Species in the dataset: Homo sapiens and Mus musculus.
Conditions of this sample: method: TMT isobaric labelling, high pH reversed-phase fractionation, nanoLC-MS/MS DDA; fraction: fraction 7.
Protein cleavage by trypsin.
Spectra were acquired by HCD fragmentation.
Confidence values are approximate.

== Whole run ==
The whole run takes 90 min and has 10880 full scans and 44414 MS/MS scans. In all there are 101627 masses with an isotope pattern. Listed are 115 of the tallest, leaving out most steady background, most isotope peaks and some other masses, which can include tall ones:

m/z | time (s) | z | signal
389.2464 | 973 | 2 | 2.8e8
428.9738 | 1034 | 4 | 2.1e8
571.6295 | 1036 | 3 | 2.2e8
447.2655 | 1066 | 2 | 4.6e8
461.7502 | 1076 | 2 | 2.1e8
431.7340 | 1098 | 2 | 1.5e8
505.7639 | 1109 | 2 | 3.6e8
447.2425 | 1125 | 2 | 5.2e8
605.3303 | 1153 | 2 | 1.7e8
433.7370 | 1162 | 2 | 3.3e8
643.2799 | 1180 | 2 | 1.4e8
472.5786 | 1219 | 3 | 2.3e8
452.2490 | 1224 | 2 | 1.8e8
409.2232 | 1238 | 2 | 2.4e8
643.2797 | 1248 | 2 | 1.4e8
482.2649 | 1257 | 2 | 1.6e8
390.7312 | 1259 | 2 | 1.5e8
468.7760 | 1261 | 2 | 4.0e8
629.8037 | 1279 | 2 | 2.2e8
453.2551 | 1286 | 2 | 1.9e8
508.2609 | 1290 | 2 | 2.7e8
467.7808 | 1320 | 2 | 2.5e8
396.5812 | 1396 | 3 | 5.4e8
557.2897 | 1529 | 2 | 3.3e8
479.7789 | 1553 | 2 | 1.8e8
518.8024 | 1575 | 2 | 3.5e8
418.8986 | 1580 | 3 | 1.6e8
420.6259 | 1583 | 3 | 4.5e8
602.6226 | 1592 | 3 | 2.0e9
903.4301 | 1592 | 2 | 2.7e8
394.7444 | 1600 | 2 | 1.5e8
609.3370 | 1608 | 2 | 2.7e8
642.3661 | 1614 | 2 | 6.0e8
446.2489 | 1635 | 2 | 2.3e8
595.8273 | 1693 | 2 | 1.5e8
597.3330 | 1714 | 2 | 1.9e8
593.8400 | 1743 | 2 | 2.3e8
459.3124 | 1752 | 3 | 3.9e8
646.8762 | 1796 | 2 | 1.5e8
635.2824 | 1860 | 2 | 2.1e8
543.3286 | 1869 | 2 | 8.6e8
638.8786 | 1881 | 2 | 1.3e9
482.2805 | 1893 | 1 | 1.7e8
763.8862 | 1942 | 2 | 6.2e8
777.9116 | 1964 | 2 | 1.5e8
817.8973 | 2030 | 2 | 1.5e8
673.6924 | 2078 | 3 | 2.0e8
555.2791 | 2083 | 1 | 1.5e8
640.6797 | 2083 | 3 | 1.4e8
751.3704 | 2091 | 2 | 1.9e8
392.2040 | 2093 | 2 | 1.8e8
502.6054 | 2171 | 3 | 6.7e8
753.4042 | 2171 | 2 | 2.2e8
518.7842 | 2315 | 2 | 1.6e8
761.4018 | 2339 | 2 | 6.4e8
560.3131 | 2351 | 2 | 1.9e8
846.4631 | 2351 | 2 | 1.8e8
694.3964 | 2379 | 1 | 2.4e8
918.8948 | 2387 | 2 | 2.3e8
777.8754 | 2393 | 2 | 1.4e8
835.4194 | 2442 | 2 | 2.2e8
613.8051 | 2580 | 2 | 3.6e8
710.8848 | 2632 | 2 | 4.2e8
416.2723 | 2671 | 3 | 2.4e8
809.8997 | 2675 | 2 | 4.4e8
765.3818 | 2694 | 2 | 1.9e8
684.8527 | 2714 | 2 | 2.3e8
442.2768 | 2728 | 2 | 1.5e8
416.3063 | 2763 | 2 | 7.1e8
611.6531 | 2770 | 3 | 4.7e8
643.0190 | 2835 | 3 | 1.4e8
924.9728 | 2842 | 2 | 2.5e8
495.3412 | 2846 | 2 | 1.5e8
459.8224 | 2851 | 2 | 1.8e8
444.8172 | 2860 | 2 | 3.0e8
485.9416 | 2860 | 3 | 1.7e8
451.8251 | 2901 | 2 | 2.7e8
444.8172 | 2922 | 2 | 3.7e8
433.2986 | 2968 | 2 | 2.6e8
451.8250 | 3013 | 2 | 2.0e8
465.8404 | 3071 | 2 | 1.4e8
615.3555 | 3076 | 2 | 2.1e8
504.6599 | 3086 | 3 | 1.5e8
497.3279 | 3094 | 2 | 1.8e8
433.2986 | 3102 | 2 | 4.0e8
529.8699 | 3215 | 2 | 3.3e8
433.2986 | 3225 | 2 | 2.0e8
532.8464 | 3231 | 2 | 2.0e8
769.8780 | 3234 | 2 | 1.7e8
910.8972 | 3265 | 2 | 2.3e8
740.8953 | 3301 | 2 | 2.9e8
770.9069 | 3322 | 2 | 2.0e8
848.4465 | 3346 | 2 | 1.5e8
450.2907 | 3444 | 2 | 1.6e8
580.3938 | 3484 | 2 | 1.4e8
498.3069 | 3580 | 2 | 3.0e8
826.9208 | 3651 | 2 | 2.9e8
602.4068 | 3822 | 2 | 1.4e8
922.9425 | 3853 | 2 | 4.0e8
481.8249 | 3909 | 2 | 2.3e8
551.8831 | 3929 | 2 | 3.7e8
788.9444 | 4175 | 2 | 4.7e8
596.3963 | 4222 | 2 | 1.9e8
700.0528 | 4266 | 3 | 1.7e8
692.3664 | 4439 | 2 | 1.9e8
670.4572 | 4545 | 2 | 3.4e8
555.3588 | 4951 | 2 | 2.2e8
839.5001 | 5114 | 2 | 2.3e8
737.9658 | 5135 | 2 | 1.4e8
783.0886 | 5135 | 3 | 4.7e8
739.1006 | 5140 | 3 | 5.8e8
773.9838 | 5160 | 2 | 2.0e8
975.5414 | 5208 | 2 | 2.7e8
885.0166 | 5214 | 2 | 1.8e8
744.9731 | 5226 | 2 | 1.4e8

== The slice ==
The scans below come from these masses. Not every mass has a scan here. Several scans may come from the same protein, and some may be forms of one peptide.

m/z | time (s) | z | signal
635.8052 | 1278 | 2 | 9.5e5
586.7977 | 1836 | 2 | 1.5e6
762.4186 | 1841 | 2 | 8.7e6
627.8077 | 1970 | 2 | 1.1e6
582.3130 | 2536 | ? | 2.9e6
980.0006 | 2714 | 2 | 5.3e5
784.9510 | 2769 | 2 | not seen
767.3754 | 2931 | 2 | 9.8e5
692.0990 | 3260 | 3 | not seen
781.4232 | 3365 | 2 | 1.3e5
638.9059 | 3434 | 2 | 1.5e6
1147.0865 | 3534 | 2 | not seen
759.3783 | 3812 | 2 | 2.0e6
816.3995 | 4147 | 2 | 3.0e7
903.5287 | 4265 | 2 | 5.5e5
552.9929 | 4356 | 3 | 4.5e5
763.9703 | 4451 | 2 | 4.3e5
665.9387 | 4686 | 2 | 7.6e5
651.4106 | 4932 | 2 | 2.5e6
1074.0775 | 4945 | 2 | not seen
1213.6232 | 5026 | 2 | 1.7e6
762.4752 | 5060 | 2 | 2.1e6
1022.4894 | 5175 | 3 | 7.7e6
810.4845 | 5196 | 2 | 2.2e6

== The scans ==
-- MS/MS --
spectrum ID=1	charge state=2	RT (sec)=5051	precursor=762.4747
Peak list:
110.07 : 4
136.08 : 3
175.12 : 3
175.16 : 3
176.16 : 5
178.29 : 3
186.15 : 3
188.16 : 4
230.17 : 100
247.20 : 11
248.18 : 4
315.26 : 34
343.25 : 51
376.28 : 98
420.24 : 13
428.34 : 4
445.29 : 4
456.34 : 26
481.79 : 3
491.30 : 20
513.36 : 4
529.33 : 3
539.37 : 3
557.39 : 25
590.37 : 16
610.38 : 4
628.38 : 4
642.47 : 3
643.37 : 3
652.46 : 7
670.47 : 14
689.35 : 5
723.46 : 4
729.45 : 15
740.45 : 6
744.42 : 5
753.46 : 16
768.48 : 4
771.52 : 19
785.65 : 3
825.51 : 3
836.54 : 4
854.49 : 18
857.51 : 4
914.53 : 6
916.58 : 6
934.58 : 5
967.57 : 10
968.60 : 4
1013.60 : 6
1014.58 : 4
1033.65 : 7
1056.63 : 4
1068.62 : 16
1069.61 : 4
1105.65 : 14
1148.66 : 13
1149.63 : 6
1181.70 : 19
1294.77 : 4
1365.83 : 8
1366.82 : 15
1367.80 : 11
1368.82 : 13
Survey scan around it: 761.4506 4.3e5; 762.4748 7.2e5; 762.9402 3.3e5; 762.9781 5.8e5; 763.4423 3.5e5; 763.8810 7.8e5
Possible identities:
  (tmt)-ILTLTYVDK(tmt) - 0.99
Fragment ions: intact tag at 230.17, y1 at 376.28, b1 at 343.25, a1 at 315.26, b2 at 456.34, b3 at 557.39, y2 at 491.30, y8 at 1181.70, b5 at 771.52, y5 at 854.49, y3 at 590.37, y7 at 1068.62, b4 at 670.47, y6 at 967.57, b7 at 1033.65, b4-H2O at 652.46, b6-H2O at 916.58, b6 at 934.58, a2 at 428.34, b3-H2O at 539.37, immonium Y at 136.08

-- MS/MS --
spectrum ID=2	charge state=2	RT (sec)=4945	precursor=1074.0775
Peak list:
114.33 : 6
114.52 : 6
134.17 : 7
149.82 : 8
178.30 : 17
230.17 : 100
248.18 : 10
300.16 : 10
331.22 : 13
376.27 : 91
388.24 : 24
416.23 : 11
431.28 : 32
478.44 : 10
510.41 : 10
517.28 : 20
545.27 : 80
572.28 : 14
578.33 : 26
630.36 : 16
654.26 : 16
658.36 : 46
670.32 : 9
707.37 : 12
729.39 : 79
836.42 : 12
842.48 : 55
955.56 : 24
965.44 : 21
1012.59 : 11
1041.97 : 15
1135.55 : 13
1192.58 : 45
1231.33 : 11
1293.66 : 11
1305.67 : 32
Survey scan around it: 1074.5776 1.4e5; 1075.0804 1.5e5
Possible identities:
  (tmt)-EGEIAILGGIEEESDK(tmt) - 0.99
Fragment ions: intact tag at 230.17, y1 at 376.27, b3 at 545.27, b5 at 729.39, b6 at 842.48, b4 at 658.36, y9 at 1192.58, y10 at 1305.67, y3 at 578.33, b7 at 955.56, a2 at 388.24, y6 at 965.44, a3 at 517.28, a4 at 630.36, a1 at 331.22, y8 at 1135.55, y4 at 707.37, y5 at 836.42, b2 at 416.23, b8 at 1012.59, int. GEI at 300.16

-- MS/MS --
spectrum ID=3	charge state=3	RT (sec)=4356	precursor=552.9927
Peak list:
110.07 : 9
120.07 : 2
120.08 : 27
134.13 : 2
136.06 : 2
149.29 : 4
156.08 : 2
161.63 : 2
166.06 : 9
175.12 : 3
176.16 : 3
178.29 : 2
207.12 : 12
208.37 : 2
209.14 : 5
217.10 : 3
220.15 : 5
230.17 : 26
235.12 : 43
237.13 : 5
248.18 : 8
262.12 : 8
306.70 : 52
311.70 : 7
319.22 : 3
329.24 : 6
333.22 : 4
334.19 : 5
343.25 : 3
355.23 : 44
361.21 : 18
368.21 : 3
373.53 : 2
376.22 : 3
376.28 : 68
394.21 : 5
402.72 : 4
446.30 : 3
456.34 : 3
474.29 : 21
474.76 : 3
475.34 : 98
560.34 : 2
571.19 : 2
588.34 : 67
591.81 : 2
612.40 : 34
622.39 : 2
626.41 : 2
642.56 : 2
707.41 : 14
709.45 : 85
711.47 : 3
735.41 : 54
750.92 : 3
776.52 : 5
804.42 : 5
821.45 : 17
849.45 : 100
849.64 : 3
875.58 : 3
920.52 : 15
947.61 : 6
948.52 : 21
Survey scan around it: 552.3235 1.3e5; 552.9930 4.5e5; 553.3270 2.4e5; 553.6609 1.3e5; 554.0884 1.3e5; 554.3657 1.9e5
Possible identities:
  (tmt)-MLNFNVPHVK(tmt) - 0.99
Fragment ions: b5 at 849.45, y2 at 475.34, y4 at 709.45, y1 at 376.28, b3 at 588.34, b4 at 735.41, y3^2 at 306.70, y4^2 at 355.23, int. PH at 235.12, y3 at 612.40, immonium F at 120.08, intact tag at 230.17, b6 at 948.52, b2 at 474.29, b1 at 361.21, a5 at 821.45, a6 at 920.52, a4 at 707.41, int. PH-CO at 207.12, immonium H at 110.07, int. NF at 262.12, int. HV at 237.13, int. VPH at 334.19, int. HV-CO at 209.14, a1 at 333.22, a2 at 446.30, a3 at 560.34, b8^2 at 591.81

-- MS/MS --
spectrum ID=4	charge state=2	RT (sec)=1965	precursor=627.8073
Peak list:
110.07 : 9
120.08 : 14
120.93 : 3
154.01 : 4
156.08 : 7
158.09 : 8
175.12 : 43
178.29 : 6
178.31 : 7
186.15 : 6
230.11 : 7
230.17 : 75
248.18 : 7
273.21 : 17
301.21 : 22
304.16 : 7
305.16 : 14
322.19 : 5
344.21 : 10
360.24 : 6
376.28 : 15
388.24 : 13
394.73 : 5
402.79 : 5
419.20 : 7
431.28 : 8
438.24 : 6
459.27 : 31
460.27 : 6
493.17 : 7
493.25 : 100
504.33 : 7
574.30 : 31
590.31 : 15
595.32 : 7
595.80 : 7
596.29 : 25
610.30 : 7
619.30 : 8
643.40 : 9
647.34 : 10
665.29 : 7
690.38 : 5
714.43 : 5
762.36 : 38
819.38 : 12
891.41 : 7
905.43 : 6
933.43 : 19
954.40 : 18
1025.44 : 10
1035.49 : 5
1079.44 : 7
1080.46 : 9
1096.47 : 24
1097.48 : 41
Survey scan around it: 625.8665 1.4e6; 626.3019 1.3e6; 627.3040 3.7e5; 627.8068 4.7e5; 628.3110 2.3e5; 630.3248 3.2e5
Possible identities:
  (tmt)-ASAMGDGNFR - 0.99
Fragment ions: y4 at 493.25, intact tag at 230.17, y1 at 175.12, b6 at 762.36, b3 at 459.27, b1 at 301.21, b8 at 933.43, y9 at 954.40, a1 at 273.21, b4 at 590.31, y2-NH3 at 305.16, immonium F at 120.08, b2 at 388.24, b7 at 819.38, b5 at 647.34, a3 at 431.28, y1-NH3 at 158.09, p-NH3^2 at 619.30, y3-NH3 at 419.20, y6 at 665.29, a8 at 905.43, a2 at 360.24, y2 at 322.19

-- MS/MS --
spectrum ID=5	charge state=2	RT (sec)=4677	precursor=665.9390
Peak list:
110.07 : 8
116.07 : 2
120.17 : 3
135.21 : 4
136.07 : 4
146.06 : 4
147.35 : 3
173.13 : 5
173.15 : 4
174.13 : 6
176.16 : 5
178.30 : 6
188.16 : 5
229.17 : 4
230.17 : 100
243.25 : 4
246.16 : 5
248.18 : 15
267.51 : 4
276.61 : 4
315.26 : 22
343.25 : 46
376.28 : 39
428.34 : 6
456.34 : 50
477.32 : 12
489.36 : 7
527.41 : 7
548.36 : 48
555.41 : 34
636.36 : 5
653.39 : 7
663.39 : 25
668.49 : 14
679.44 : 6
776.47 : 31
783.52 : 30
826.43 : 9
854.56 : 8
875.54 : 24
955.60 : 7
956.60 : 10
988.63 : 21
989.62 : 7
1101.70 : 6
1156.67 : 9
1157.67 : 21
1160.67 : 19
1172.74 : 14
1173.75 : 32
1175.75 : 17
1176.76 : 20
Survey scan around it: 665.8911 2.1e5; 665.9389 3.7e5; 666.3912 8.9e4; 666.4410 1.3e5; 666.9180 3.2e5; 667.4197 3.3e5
Possible identities:
  (tmt)-LLVLDATK(tmt) - 0.99
Fragment ions: intact tag at 230.17, b2 at 456.34, y3 at 548.36, b1 at 343.25, y1 at 376.28, b3 at 555.41, y5 at 776.47, b5 at 783.52, y4 at 663.39, y6 at 875.54, a1 at 315.26, y7 at 988.63, b4 at 668.49, y2 at 477.32, b6 at 854.56, a3 at 527.41, a2 at 428.34

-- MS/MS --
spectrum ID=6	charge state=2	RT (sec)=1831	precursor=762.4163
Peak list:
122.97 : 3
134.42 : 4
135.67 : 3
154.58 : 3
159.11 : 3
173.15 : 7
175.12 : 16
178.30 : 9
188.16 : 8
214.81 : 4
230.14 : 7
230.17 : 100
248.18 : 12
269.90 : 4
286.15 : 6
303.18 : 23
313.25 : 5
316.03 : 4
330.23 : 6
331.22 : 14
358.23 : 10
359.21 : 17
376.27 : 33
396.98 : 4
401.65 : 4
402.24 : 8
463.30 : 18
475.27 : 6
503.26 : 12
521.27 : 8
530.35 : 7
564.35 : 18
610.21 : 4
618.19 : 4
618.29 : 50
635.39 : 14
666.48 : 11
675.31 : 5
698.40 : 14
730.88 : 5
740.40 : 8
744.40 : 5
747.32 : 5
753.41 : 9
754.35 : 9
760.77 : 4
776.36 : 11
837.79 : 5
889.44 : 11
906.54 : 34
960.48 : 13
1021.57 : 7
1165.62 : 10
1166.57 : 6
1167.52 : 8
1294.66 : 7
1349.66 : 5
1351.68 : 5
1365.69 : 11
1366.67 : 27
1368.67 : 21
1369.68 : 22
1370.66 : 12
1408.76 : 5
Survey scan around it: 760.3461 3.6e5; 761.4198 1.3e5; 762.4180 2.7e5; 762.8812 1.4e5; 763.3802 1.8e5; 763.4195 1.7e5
Possible identities:
  (tmt)-EGSDGTLATSK(tmt) - 0.99
Fragment ions: intact tag at 230.17, b4 at 618.29, y7 at 906.54, y1 at 376.27, y3 at 564.35, y2 at 463.30, b1 at 359.21, y4 at 635.39, a1 at 331.22, b8 at 960.48, b3 at 503.26, b6 at 776.36, b7 at 889.44, y10 at 1165.62, p-H2O^2 at 753.41, y8 at 1021.57, a3 at 475.27, b5 at 675.31

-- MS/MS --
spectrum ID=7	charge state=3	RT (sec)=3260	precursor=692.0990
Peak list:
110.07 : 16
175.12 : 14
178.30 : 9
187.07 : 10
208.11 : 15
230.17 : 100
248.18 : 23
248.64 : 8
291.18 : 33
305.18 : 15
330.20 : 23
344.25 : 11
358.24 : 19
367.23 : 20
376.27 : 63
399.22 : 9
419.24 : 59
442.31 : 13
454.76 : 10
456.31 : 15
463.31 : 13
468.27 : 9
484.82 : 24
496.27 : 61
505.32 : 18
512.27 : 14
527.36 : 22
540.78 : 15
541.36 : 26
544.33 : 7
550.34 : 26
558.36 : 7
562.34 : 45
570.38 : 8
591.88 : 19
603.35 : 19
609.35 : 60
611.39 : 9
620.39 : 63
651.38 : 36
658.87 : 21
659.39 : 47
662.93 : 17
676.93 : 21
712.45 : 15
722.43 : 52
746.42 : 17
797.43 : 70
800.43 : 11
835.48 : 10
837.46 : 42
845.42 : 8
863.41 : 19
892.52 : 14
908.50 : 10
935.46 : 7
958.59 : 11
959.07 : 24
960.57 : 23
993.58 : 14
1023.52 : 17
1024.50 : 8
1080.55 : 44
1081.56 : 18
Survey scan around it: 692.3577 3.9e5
Possible identities:
  (tmt)-QK(tmt)PVGLTGLATSSK(tmt) - 0.99
Fragment ions: intact tag at 230.17, b8^2 at 620.39, y1 at 376.27, y5 at 722.43, y4 at 651.38, b6^2 at 541.36, y3 at 550.34, b5^2 at 484.82, b9^2 at 676.93, b7^2 at 591.88, b2^2 at 358.24, b4^2 at 456.31, b10^2 at 712.45, y7 at 892.52, y8 at 993.58, y2 at 463.31, b8-H2O^2 at 611.39

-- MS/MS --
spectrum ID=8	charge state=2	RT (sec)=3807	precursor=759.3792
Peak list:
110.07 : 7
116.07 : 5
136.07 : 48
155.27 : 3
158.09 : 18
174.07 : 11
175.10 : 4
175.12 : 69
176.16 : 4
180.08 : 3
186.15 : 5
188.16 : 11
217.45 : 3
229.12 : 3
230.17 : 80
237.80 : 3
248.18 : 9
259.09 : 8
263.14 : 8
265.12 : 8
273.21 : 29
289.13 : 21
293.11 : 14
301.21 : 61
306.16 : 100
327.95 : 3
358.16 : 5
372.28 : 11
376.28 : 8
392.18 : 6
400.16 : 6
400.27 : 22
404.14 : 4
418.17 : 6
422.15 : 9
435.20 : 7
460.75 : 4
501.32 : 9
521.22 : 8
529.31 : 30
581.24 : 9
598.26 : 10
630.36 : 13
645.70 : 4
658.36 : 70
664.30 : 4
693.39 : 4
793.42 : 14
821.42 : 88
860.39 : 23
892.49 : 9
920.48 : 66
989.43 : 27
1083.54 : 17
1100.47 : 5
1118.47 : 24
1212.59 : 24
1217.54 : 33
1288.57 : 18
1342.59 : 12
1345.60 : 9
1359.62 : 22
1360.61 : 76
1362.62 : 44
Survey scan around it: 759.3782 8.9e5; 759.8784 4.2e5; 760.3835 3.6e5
Possible identities:
  (tmt)-AVEEYVYEMR - 0.99
Fragment ions: y2 at 306.16, b5 at 821.42, intact tag at 230.17, b4 at 658.36, y1 at 175.12, b6 at 920.48, b1 at 301.21, immonium Y at 136.07, y9 at 1217.54, b3 at 529.31, a1 at 273.21, y7 at 989.43, b8 at 1212.59, y8 at 1118.47, y6 at 860.39, b2 at 400.27, y2-NH3 at 289.13, y1-NH3 at 158.09, b7 at 1083.54, int. EY at 293.11, a5 at 793.42, a4 at 630.36, a2 at 372.28, y4 at 598.26, y4-NH3 at 581.24, a6 at 892.49, a3 at 501.32, int. EEY at 422.15, int. EE at 259.09, int. VEEY at 521.22, int. YV at 263.14, int. EY-CO at 265.12, y3 at 435.20, int. EYV at 392.18, y3-NH3 at 418.17, int. VEE at 358.16, int. EEY-H2O at 404.14, int. VE at 229.12

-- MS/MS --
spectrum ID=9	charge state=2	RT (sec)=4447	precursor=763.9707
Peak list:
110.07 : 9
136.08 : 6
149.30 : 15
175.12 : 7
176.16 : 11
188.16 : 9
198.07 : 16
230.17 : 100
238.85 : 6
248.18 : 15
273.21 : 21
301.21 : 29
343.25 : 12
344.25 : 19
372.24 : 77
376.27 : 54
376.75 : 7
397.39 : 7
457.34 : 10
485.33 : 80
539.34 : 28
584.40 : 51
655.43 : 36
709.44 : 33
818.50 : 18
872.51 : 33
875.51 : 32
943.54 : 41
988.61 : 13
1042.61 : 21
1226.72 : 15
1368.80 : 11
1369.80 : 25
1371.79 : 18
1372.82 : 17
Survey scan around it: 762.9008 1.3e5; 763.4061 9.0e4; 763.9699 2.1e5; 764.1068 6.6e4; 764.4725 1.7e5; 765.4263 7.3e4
Possible identities:
  (tmt)-AVALAYGIYK(tmt) - 0.95
Fragment ions: intact tag at 230.17, y1 at 376.27, b4 at 584.40, y6 at 943.54, b5 at 655.43, y4 at 709.44, y5 at 872.51, b7 at 875.51, b1 at 301.21, y2 at 539.34, a1 at 273.21, b6 at 818.50, b8 at 988.61, immonium Y at 136.08

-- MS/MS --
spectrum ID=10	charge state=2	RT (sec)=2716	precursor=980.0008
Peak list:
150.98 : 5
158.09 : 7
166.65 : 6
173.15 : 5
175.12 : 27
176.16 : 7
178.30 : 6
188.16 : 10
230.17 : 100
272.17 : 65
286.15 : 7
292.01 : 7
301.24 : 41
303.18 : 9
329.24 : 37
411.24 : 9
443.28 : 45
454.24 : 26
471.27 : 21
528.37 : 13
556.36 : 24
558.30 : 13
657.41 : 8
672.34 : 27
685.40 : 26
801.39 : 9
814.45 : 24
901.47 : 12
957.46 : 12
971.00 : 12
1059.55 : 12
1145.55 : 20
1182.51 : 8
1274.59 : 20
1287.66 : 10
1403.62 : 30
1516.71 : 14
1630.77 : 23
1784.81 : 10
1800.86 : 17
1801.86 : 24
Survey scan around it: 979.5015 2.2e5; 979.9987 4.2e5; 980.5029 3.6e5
Possible identities:
  (tmt)-VNLEESTGVENSPAGAR - 0.99
Fragment ions: intact tag at 230.17, b2 at 443.28, a1 at 301.24, b1 at 329.24, y14 at 1403.62, y7 at 672.34, y1 at 175.12, b4 at 685.40, y5-NH3 at 454.24, b5 at 814.45, b3 at 556.36, y16 at 1630.77, y5 at 471.27, y13 at 1274.59, y12 at 1145.55, y15 at 1516.71, a3 at 528.37, y6 at 558.30, b6 at 901.47, p-H2O^2 at 971.00, y10 at 957.46, b8 at 1059.55, b10 at 1287.66, y8 at 801.39, y3 at 303.18, a4 at 657.41, y1-NH3 at 158.09, y3-NH3 at 286.15

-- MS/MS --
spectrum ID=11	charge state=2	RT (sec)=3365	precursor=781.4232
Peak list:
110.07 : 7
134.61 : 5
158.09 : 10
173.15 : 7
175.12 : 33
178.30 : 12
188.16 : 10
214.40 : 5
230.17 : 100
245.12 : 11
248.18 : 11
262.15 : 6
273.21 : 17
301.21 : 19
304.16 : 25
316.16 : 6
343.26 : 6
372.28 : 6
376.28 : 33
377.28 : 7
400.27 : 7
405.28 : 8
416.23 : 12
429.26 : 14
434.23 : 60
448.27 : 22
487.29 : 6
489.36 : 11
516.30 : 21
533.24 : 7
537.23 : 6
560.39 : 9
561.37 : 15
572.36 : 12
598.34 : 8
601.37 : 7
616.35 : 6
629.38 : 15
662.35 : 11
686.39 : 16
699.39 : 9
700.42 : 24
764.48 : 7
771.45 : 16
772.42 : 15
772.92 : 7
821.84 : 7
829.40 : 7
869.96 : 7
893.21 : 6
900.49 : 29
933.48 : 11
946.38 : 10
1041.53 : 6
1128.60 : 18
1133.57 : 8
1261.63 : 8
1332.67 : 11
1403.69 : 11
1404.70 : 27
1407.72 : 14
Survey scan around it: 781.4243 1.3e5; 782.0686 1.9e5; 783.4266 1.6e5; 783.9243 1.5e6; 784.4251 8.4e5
Possible identities:
  (tmt)-AQSLAAEIDTASR - 0.99
Fragment ions: intact tag at 230.17, y4 at 434.23, y1 at 175.12, b7 at 900.49, b5 at 700.42, b3 at 516.30, b1 at 301.21, b9 at 1128.60, a1 at 273.21, b6 at 771.45, b4 at 629.38, b2 at 429.26, y6 at 662.35, y2-NH3 at 245.12, y1-NH3 at 158.09, y12 at 1261.63, y11 at 1133.57, y2 at 262.15, y3-NH3 at 316.16

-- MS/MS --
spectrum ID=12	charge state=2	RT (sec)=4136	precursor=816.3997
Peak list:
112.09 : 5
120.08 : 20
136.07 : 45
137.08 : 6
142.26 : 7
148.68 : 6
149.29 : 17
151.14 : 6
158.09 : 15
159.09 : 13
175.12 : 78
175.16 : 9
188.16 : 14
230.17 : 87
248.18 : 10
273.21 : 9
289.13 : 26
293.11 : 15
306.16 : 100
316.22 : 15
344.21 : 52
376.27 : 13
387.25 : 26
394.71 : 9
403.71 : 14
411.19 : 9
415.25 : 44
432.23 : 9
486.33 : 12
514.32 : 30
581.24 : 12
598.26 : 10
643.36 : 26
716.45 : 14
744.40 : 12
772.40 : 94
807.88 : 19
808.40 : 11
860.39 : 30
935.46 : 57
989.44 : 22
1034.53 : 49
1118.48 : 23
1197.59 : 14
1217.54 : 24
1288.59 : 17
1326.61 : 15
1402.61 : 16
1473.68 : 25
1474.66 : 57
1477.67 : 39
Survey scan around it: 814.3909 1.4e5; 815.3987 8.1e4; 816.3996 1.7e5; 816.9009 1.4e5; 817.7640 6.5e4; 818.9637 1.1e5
Relative to scan 8, this peptide measures about 114.04 Da heavier. The peaks in common include that scan's y1, y2, y6, y7, y8 and y9. Moved by the same mass: that scan's b1 to 415.25 (b2 here), b2 to 514.32 (b3 here), b3 to 643.36 (b4 here), b4 to 772.40 (b5 here), b5 to 935.46 (b6 here).
Possible identities:
  (tmt)-NAVEEYVYEMR - 0.99
Fragment ions: y2 at 306.16, b5 at 772.40, intact tag at 230.17, y1 at 175.12, b6 at 935.46, b1 at 344.21, b7 at 1034.53, immonium Y at 136.07, b2 at 415.25, y6 at 860.39, b3 at 514.32, a2 at 387.25, b4 at 643.36, y2-NH3 at 289.13, y9 at 1217.54, y8 at 1118.48, y7 at 989.44, p-NH3^2 at 807.88, y10 at 1288.59, y1-NH3 at 158.09, a1 at 316.22, int. EY at 293.11, b8 at 1197.59, a5 at 744.40, a3 at 486.33, y4-NH3 at 581.24, immonium R-NH3 at 112.09

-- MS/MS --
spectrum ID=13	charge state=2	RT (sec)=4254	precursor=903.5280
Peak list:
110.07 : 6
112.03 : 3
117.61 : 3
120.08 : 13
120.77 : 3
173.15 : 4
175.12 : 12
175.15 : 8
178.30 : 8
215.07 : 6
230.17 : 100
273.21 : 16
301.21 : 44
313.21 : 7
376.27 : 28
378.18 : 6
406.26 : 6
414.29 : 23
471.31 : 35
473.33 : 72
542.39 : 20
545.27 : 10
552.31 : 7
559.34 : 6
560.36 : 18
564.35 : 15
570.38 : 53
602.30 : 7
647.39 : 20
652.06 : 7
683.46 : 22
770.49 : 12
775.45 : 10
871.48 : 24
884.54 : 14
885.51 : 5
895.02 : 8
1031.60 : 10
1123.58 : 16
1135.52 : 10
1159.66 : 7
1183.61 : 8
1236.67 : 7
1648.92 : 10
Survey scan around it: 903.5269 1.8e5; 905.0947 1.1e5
Possible identities:
  (tmt)-ALGVISNFQSSPK(tmt) - 0.99
Fragment ions: intact tag at 230.17, y2 at 473.33, b4 at 570.38, b1 at 301.21, b3 at 471.31, y1 at 376.27, b2 at 414.29, b5 at 683.46, y4 at 647.39, a4 at 542.39, y3 at 560.36, y8 at 1123.58, a1 at 273.21, b7 at 884.54, immonium F at 120.08, b6 at 770.49, y5 at 775.45, b8 at 1031.60, p-NH3^2 at 895.02, b9 at 1159.66, y9 at 1236.67

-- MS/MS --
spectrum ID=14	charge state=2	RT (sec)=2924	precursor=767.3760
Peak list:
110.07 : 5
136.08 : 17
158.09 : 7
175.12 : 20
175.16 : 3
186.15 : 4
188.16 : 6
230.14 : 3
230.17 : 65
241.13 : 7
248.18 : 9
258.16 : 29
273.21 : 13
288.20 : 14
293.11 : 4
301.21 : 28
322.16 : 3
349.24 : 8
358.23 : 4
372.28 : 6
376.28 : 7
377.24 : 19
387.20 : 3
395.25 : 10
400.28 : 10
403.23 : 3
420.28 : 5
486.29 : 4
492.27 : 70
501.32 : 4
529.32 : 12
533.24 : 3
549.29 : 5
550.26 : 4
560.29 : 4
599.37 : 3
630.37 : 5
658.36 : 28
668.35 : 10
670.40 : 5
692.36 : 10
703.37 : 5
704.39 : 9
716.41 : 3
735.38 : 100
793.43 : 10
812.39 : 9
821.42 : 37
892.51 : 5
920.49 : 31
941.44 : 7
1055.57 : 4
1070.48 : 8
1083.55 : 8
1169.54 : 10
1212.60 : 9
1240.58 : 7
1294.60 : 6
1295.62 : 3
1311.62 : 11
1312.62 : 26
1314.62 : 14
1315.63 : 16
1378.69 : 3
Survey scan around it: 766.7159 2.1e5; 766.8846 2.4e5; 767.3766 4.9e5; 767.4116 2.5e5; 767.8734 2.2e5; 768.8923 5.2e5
Compared with scan 8, the neutral mass is about 15.99 Da heavier. Shared peaks include that scan's b2, b3, b4, b5, b6, b7, b8 and y1. Moved by the same mass: that scan's y2 to 322.16.
Possible identities:
  (tmt)-AVEEYVYEM(ox)R - 0.99
Fragment ions: p-CH4SO^2 at 735.38, intact tag at 230.17, b5 at 821.42, b6 at 920.49, y2-CH4SO at 258.16, b1 at 301.21, b4 at 658.36, y1 at 175.12, immonium Y at 136.08, a1 at 273.21, b3 at 529.32, y9-CH4SO at 1169.54, b2 at 400.28, a5 at 793.43, b8 at 1212.60, y6-CH4SO at 812.39, b7 at 1083.55, y8-CH4SO at 1070.48, y7-CH4SO at 941.44, y1-NH3 at 158.09, a2 at 372.28, a4 at 630.37, y4-CH4SO at 550.26, a3 at 501.32, y2 at 322.16, y3-CH4SO at 387.20

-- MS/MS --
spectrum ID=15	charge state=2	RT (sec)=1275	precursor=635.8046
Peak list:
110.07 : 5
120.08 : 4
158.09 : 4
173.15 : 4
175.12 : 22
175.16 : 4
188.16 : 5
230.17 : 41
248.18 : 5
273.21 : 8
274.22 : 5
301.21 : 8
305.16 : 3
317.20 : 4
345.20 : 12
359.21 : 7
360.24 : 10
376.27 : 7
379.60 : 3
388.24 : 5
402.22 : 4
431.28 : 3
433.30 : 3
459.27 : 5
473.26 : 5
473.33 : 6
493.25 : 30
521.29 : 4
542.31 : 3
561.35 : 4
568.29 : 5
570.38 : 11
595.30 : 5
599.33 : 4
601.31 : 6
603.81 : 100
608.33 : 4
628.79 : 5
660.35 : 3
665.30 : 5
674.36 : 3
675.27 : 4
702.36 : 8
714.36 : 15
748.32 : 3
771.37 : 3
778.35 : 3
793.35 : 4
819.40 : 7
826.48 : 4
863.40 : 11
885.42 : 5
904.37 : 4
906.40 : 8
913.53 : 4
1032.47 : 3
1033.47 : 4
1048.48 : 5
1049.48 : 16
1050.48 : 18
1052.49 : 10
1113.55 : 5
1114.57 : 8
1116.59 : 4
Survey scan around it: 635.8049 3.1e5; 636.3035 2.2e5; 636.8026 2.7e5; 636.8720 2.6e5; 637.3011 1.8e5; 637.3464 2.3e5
Relative to scan 4, the neutral mass is about 15.99 Da heavier. The peaks in common include that scan's b1, b2, b3, y1, y4 and y6. Moved by the same mass: scan 4's b6 to 778.35.
Possible identities:
  (tmt)-ASAM(ox)GDGNFR - 0.99
Fragment ions: p-CH4SO^2 at 603.81, intact tag at 230.17, y4 at 493.25, y1 at 175.12, b6-CH4SO at 714.36, a2 at 360.24, b1 at 301.21, y9-CH4SO at 906.40, a1 at 273.21, b3 at 459.27, y6 at 665.30, b2 at 388.24, b8-CH4SO at 885.42, y1-NH3 at 158.09, b5-CH4SO at 599.33, immonium F at 120.08, a3 at 431.28, b6 at 778.35, y2-NH3 at 305.16

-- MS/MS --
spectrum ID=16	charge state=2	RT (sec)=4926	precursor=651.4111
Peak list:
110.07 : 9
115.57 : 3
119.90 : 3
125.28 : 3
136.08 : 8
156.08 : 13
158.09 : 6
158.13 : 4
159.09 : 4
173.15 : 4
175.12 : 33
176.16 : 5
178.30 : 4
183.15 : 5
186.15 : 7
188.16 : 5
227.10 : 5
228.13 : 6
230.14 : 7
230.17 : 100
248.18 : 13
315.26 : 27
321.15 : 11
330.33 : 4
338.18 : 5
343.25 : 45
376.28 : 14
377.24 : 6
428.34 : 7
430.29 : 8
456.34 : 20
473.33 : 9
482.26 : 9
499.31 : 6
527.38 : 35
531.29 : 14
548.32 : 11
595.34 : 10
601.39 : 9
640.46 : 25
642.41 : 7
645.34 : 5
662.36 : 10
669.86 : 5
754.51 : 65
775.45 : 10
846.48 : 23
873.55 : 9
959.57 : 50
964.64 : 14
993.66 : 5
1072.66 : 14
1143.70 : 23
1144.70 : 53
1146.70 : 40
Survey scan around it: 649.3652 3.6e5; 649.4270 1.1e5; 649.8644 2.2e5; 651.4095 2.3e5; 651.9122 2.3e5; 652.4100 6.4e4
Possible identities:
  (tmt)-IIALNPLYR - 0.99
Fragment ions: intact tag at 230.17, b5 at 754.51, y8 at 959.57, b1 at 343.25, b3 at 527.38, y1 at 175.12, a1 at 315.26, b4 at 640.46, y7 at 846.48, b2 at 456.34, b7 at 964.64, y4-NH3 at 531.29, y2-NH3 at 321.15, y4 at 548.32, y6 at 775.45, y5 at 662.36, immonium Y at 136.08, p-H2O^2 at 642.41, a2 at 428.34, y1-NH3 at 158.09, int. LN at 228.13, y5-NH3 at 645.34, y2 at 338.18

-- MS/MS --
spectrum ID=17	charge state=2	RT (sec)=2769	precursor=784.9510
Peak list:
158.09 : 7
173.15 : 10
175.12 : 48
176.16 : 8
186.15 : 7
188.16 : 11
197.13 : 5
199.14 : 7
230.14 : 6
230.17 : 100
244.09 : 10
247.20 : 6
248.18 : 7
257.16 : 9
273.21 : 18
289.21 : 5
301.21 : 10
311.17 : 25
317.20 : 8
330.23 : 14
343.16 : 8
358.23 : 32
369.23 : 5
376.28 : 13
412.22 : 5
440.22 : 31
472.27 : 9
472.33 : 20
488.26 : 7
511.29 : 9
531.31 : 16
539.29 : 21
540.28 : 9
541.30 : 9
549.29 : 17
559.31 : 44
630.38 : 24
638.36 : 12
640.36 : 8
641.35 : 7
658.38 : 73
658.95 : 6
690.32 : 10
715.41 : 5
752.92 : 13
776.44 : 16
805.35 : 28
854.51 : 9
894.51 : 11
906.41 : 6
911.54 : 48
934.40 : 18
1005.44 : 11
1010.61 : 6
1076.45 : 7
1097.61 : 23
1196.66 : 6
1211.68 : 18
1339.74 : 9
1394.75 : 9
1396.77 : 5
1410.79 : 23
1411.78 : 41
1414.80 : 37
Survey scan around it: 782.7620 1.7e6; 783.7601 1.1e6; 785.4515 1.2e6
Possible identities:
  (tmt)-QNSVPVNEVVVR - 0.99
Fragment ions: intact tag at 230.17, b4 at 658.38, y8 at 911.54, y1 at 175.12, b3 at 559.31, b1 at 358.23, int. PVNE at 440.22, int. PVN at 311.17, a4 at 630.38, y10 at 1097.61, int. PVNEV at 539.29, y4 at 472.33, y11 at 1211.68, p-NH3^2 at 776.44, a3 at 531.31, a1 at 330.23, int. PVNEVV at 638.36, y8-NH3 at 894.51, int. NE at 244.09, b2 at 472.27, b6 at 854.51, b3-H2O at 541.30, y2-NH3 at 257.16, int. VNE at 343.16, b4-H2O at 640.36, int. VV at 199.14, b4-NH3 at 641.35, y1-NH3 at 158.09, b9 at 1196.66, y9 at 1010.61, y6 at 715.41

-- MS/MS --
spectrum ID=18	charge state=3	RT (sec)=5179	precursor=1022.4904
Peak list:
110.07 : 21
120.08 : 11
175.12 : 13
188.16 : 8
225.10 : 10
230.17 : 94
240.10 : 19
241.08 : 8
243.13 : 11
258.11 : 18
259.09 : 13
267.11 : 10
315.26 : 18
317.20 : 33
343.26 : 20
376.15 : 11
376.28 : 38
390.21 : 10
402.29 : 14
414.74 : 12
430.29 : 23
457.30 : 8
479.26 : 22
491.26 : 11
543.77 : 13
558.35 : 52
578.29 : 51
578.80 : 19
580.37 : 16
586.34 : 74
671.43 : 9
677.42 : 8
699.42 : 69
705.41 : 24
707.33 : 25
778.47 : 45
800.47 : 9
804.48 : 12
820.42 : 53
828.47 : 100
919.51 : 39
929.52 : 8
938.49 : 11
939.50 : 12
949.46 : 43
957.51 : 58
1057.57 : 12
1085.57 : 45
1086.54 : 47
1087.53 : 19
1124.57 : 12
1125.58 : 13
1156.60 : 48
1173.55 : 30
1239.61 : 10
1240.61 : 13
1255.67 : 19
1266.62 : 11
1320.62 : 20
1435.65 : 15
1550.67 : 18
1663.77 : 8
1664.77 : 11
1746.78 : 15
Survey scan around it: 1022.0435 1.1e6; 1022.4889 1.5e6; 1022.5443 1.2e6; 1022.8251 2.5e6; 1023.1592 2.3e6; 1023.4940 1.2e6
Possible identities:
  (tmt)-IGGELEEQAVM(ox)LDDFSHELESTQSR - 0.99
Fragment ions: b6 at 828.47, intact tag at 230.17, b4 at 586.34, b5 at 699.42, b7 at 957.51, y7 at 820.42, a4 at 558.35, y5 at 578.29, b9 at 1156.60, b8 at 1085.57, y8 at 949.46, y10 at 1173.55, y6 at 707.33, immonium H at 110.07, y11 at 1320.62, b1 at 343.26, int. EQ-H2O at 240.10, b10 at 1255.67, int. EQ at 258.11, a1 at 315.26, y13 at 1550.67, y12 at 1435.65, int. EE at 259.09, y1 at 175.12, y9^2 at 543.77, b7-H2O at 939.50, a8 at 1057.57, y14 M+1 at 1664.77, int. EL at 243.13, int. M(ox)LD at 376.15, immonium F at 120.08, y4 at 491.26, int. SH at 225.10, int. HE at 267.11, y3 at 390.21, a6 at 800.47, a5 at 671.43, int. EE-H2O at 241.08, y14 at 1663.77, b3 at 457.30, a7 at 929.52

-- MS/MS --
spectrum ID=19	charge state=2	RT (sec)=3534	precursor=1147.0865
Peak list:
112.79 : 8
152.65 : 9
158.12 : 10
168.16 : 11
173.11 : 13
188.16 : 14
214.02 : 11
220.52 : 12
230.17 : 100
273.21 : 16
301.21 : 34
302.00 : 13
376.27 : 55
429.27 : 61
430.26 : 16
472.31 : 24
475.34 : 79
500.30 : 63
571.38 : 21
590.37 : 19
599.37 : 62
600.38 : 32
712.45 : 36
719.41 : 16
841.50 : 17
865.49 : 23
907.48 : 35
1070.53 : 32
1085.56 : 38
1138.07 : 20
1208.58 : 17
Possible identities:
  (tmt)-AQAVLEEDHYGMEDVK(tmt) at M+1 - 0.99
Fragment ions: intact tag at 230.17, y2 at 475.34, b3 at 500.30, b4 at 599.37, b2 at 429.27, y1 at 376.27, b8 at 1085.56, b5 at 712.45, y6 at 907.48, b1 at 301.21, y7 at 1070.53, a3 at 472.31, a4 at 571.38, p-NH3^2 at 1138.07, y3 at 590.37, b6 at 841.50, y4 at 719.41, a1 at 273.21

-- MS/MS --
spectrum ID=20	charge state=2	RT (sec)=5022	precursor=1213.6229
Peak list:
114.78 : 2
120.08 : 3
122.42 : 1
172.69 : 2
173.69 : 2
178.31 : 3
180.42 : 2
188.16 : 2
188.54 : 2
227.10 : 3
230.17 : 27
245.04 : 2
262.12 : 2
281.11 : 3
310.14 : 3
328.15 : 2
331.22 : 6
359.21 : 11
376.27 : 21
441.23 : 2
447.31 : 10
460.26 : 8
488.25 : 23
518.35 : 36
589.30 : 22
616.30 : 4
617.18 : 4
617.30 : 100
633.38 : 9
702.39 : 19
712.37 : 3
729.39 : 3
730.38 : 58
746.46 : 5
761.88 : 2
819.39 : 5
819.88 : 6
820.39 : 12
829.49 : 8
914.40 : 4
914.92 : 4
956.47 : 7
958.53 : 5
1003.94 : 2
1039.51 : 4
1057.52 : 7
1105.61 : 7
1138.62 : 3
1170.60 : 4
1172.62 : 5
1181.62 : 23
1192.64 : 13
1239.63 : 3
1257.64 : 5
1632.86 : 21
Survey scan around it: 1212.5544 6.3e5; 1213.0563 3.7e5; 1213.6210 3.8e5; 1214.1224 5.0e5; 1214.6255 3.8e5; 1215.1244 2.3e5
Possible identities:
  (tmt)-EEEIPETISFEM(ox)LDAAK(tmt) - 0.99
Fragment ions: b3 at 617.30, b4 at 730.38, y3 at 518.35, intact tag at 230.17, b2 at 488.25, p-CH4SO^2 at 1181.62, a3 at 589.30, y13-CH4SO at 1632.86, y1 at 376.27, a4 at 702.39, y9-CH4SO at 1192.64, b1 at 359.21, y2 at 447.31, y4 at 633.38, y6-CH4SO at 829.49, a2 at 460.26, b6 at 956.47, b7 at 1057.52, y8-CH4SO at 1105.61, a1 at 331.22, b9 at 1257.64, y7-CH4SO at 958.53, y5 at 746.46, b8 at 1170.60, b7-H2O at 1039.51, int. PET-H2O at 310.14, b4-H2O at 712.37, int. PE at 227.10, immonium F at 120.08, b9-H2O at 1239.63, int. PET at 328.15

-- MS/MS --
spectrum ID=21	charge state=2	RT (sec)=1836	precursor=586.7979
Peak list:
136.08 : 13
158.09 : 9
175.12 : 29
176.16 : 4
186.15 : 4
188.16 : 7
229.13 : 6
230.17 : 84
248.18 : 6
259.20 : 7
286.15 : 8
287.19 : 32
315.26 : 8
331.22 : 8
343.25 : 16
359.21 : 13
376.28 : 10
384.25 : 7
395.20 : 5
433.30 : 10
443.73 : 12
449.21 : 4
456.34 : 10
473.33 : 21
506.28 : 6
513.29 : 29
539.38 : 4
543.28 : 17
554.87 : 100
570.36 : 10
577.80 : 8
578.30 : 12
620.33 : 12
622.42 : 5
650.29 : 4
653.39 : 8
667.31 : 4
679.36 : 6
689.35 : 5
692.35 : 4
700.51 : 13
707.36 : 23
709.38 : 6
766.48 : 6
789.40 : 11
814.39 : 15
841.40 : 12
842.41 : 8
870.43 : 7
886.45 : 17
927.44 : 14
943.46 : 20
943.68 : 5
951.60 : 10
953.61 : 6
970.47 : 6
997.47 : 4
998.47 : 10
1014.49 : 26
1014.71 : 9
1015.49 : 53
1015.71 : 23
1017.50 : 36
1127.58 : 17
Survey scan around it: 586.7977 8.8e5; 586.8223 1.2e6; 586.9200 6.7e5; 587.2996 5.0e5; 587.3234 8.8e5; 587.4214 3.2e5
Possible identities:
  (tmt)-EFNSYGAR - 0.99
Fragment ions: intact tag at 230.17, y1 at 175.12, b4 at 707.36, y7 at 814.39, b6 at 927.44, b1 at 359.21, immonium Y at 136.08, b3 at 620.33, y1-NH3 at 158.09, p-H2O^2 at 577.80, y3-NH3 at 286.15, a1 at 331.22, b5 at 870.43, y2-NH3 at 229.13, b2 at 506.28, a4 at 679.36, b4-H2O at 689.35, y6-NH3 at 650.29, y4-NH3 at 449.21, y6 at 667.31

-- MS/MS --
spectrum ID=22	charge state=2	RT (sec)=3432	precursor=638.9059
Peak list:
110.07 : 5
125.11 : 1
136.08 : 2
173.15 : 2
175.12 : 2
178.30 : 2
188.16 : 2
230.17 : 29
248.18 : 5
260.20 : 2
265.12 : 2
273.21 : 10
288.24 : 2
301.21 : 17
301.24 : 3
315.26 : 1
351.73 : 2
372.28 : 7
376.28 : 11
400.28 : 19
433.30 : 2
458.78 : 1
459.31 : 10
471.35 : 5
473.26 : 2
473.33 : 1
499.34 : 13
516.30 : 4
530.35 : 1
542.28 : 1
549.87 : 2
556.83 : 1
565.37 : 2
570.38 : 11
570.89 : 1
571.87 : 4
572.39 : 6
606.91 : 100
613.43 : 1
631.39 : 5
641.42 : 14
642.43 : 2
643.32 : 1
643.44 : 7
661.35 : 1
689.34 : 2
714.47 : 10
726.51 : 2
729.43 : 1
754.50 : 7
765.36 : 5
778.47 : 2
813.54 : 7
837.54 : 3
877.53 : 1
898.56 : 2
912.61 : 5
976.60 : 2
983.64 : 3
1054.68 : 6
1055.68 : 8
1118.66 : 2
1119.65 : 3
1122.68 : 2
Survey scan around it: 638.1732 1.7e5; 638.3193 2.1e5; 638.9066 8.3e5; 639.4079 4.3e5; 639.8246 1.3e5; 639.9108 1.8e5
Possible identities:
  (tmt)-AVVAALM(ox)K(tmt) - 0.99
Fragment ions: p-CH4SO^2 at 606.91, intact tag at 230.17, b2 at 400.28, b1 at 301.21, b5 at 641.42, b3 at 499.34, b4 at 570.38, y1 at 376.28, a1 at 273.21, y5-CH4SO at 714.47, y2-CH4SO at 459.31, a2 at 372.28, y6-CH4SO at 813.54, y4-CH4SO at 643.44, b6 at 754.50, y3-CH4SO at 572.39, y7-CH4SO at 912.61, a3 at 471.35, b7-CH4SO at 837.54, a6 at 726.51, y5 at 778.47, y7 at 976.60, a5 at 613.43, y6 at 877.53

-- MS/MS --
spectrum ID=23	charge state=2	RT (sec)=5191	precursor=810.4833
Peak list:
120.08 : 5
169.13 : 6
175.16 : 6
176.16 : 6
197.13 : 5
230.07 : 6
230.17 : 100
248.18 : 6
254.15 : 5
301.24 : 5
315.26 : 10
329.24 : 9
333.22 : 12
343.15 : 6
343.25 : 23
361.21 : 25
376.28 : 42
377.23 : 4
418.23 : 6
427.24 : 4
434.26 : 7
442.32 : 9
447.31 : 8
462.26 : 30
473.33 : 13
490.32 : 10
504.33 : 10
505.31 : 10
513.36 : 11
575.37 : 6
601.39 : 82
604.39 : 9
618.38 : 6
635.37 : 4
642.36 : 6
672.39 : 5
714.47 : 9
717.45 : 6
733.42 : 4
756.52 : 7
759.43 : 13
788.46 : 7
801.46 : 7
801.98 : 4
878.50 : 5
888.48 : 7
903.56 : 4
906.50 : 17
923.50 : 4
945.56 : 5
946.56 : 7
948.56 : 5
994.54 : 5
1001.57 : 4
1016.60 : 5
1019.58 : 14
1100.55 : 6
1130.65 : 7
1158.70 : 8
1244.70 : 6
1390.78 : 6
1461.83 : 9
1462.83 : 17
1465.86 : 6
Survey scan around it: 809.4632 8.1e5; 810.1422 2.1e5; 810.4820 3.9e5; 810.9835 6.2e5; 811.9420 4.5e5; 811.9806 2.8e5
Possible identities:
  (tmt)-MTPLSFIPGAK(tmt) - 0.99
Fragment ions: intact tag at 230.17, y4 at 601.39, y1 at 376.28, b2 at 462.26, b1 at 361.21, b6 at 906.50, b7 at 1019.58, b5 at 759.43, a1 at 333.22, y3 at 504.33, y5 at 714.47, y9 at 1158.70, y2 at 447.31, b6-H2O at 888.48, a2 at 434.26, immonium F at 120.08, a6 at 878.50, b4 at 672.39, b7-H2O at 1001.57

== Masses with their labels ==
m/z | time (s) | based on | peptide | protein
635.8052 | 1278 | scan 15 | (tmt)-ASAM(ox)GDGNFR | C2cd5
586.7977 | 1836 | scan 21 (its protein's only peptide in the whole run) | (tmt)-EFNSYGAR | Ireb2 (rests on one peptide)
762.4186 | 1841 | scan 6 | (tmt)-EGSDGTLATSK(tmt) | Srpra
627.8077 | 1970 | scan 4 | (tmt)-ASAMGDGNFR | C2cd5
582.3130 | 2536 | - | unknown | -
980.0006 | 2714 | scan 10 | (tmt)-VNLEESTGVENSPAGAR | Scfd1
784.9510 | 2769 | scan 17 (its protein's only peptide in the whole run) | (tmt)-QNSVPVNEVVVR | Ptcd1 (rests on one peptide)
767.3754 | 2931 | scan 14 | (tmt)-AVEEYVYEM(ox)R | Hspa4
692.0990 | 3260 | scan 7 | (tmt)-QK(tmt)PVGLTGLATSSK(tmt) | Ints12
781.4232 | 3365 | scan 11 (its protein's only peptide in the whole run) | (tmt)-AQSLAAEIDTASR | Rab11fip4 (rests on one peptide)
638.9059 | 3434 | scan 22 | (tmt)-AVVAALM(ox)K(tmt) | Srpra
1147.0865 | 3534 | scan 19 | (tmt)-AQAVLEEDHYGMEDVK(tmt) at M+1 | Lonp1
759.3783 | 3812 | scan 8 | (tmt)-AVEEYVYEMR | Hspa4
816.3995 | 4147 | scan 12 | (tmt)-NAVEEYVYEMR | Hspa4
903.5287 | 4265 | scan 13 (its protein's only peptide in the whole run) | (tmt)-ALGVISNFQSSPK(tmt) | Tmcc1 (rests on one peptide)
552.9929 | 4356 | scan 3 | (tmt)-MLNFNVPHVK(tmt) | Scfd1
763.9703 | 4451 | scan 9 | (tmt)-AVALAYGIYK(tmt) | Hspa4 (or a close relative)
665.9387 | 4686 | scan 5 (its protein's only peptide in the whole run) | (tmt)-LLVLDATK(tmt) | Pdpk1 (or a close relative) (rests on one peptide)
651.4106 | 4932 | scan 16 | (tmt)-IIALNPLYR | Lonp1
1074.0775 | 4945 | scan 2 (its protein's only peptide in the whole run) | (tmt)-EGEIAILGGIEEESDK(tmt) | Crlf3 (rests on one peptide)
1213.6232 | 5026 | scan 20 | (tmt)-EEEIPETISFEM(ox)LDAAK(tmt) | Fam162a
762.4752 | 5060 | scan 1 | (tmt)-ILTLTYVDK(tmt) | Srpra
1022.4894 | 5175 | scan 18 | (tmt)-IGGELEEQAVM(ox)LDDFSHELESTQSR | Stx6
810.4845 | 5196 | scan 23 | (tmt)-MTPLSFIPGAK(tmt) | C2cd5

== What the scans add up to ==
- Scans 1, 6 and 22: 3 peptides of Signal recognition particle receptor subunit alpha (Srpra, Q9DBG7). These scans cover residues 73-81, 175-185 and 628-635 of its 636 residues.
- Scans 3 and 10: 2 peptides of Sec1 family domain-containing protein 1 (Scfd1, Q8BRF7). These scans cover residues 23-32 and 289-305 of its 639 residues.
- Scans 4, 15 and 23: 2 peptides of C2 domain-containing protein 5 (C2cd5, Q7TPS5). These scans cover residues 868-877 and 894-904 of its 1016 residues.
- Scans 8, 9, 12 and 14: 3 peptides of Heat shock 70 kDa protein 4 (Hspa4, Q61316). These scans cover residues 176-185 and 620-630 of its 841 residues. 1 of the peptides could also come from a close relative.
- Scans 16 and 19: 2 peptides of Lon protease homolog, mitochondrial (Lonp1, Q8CGK3). These scans cover residues 292-300 and 472-487 of its 949 residues.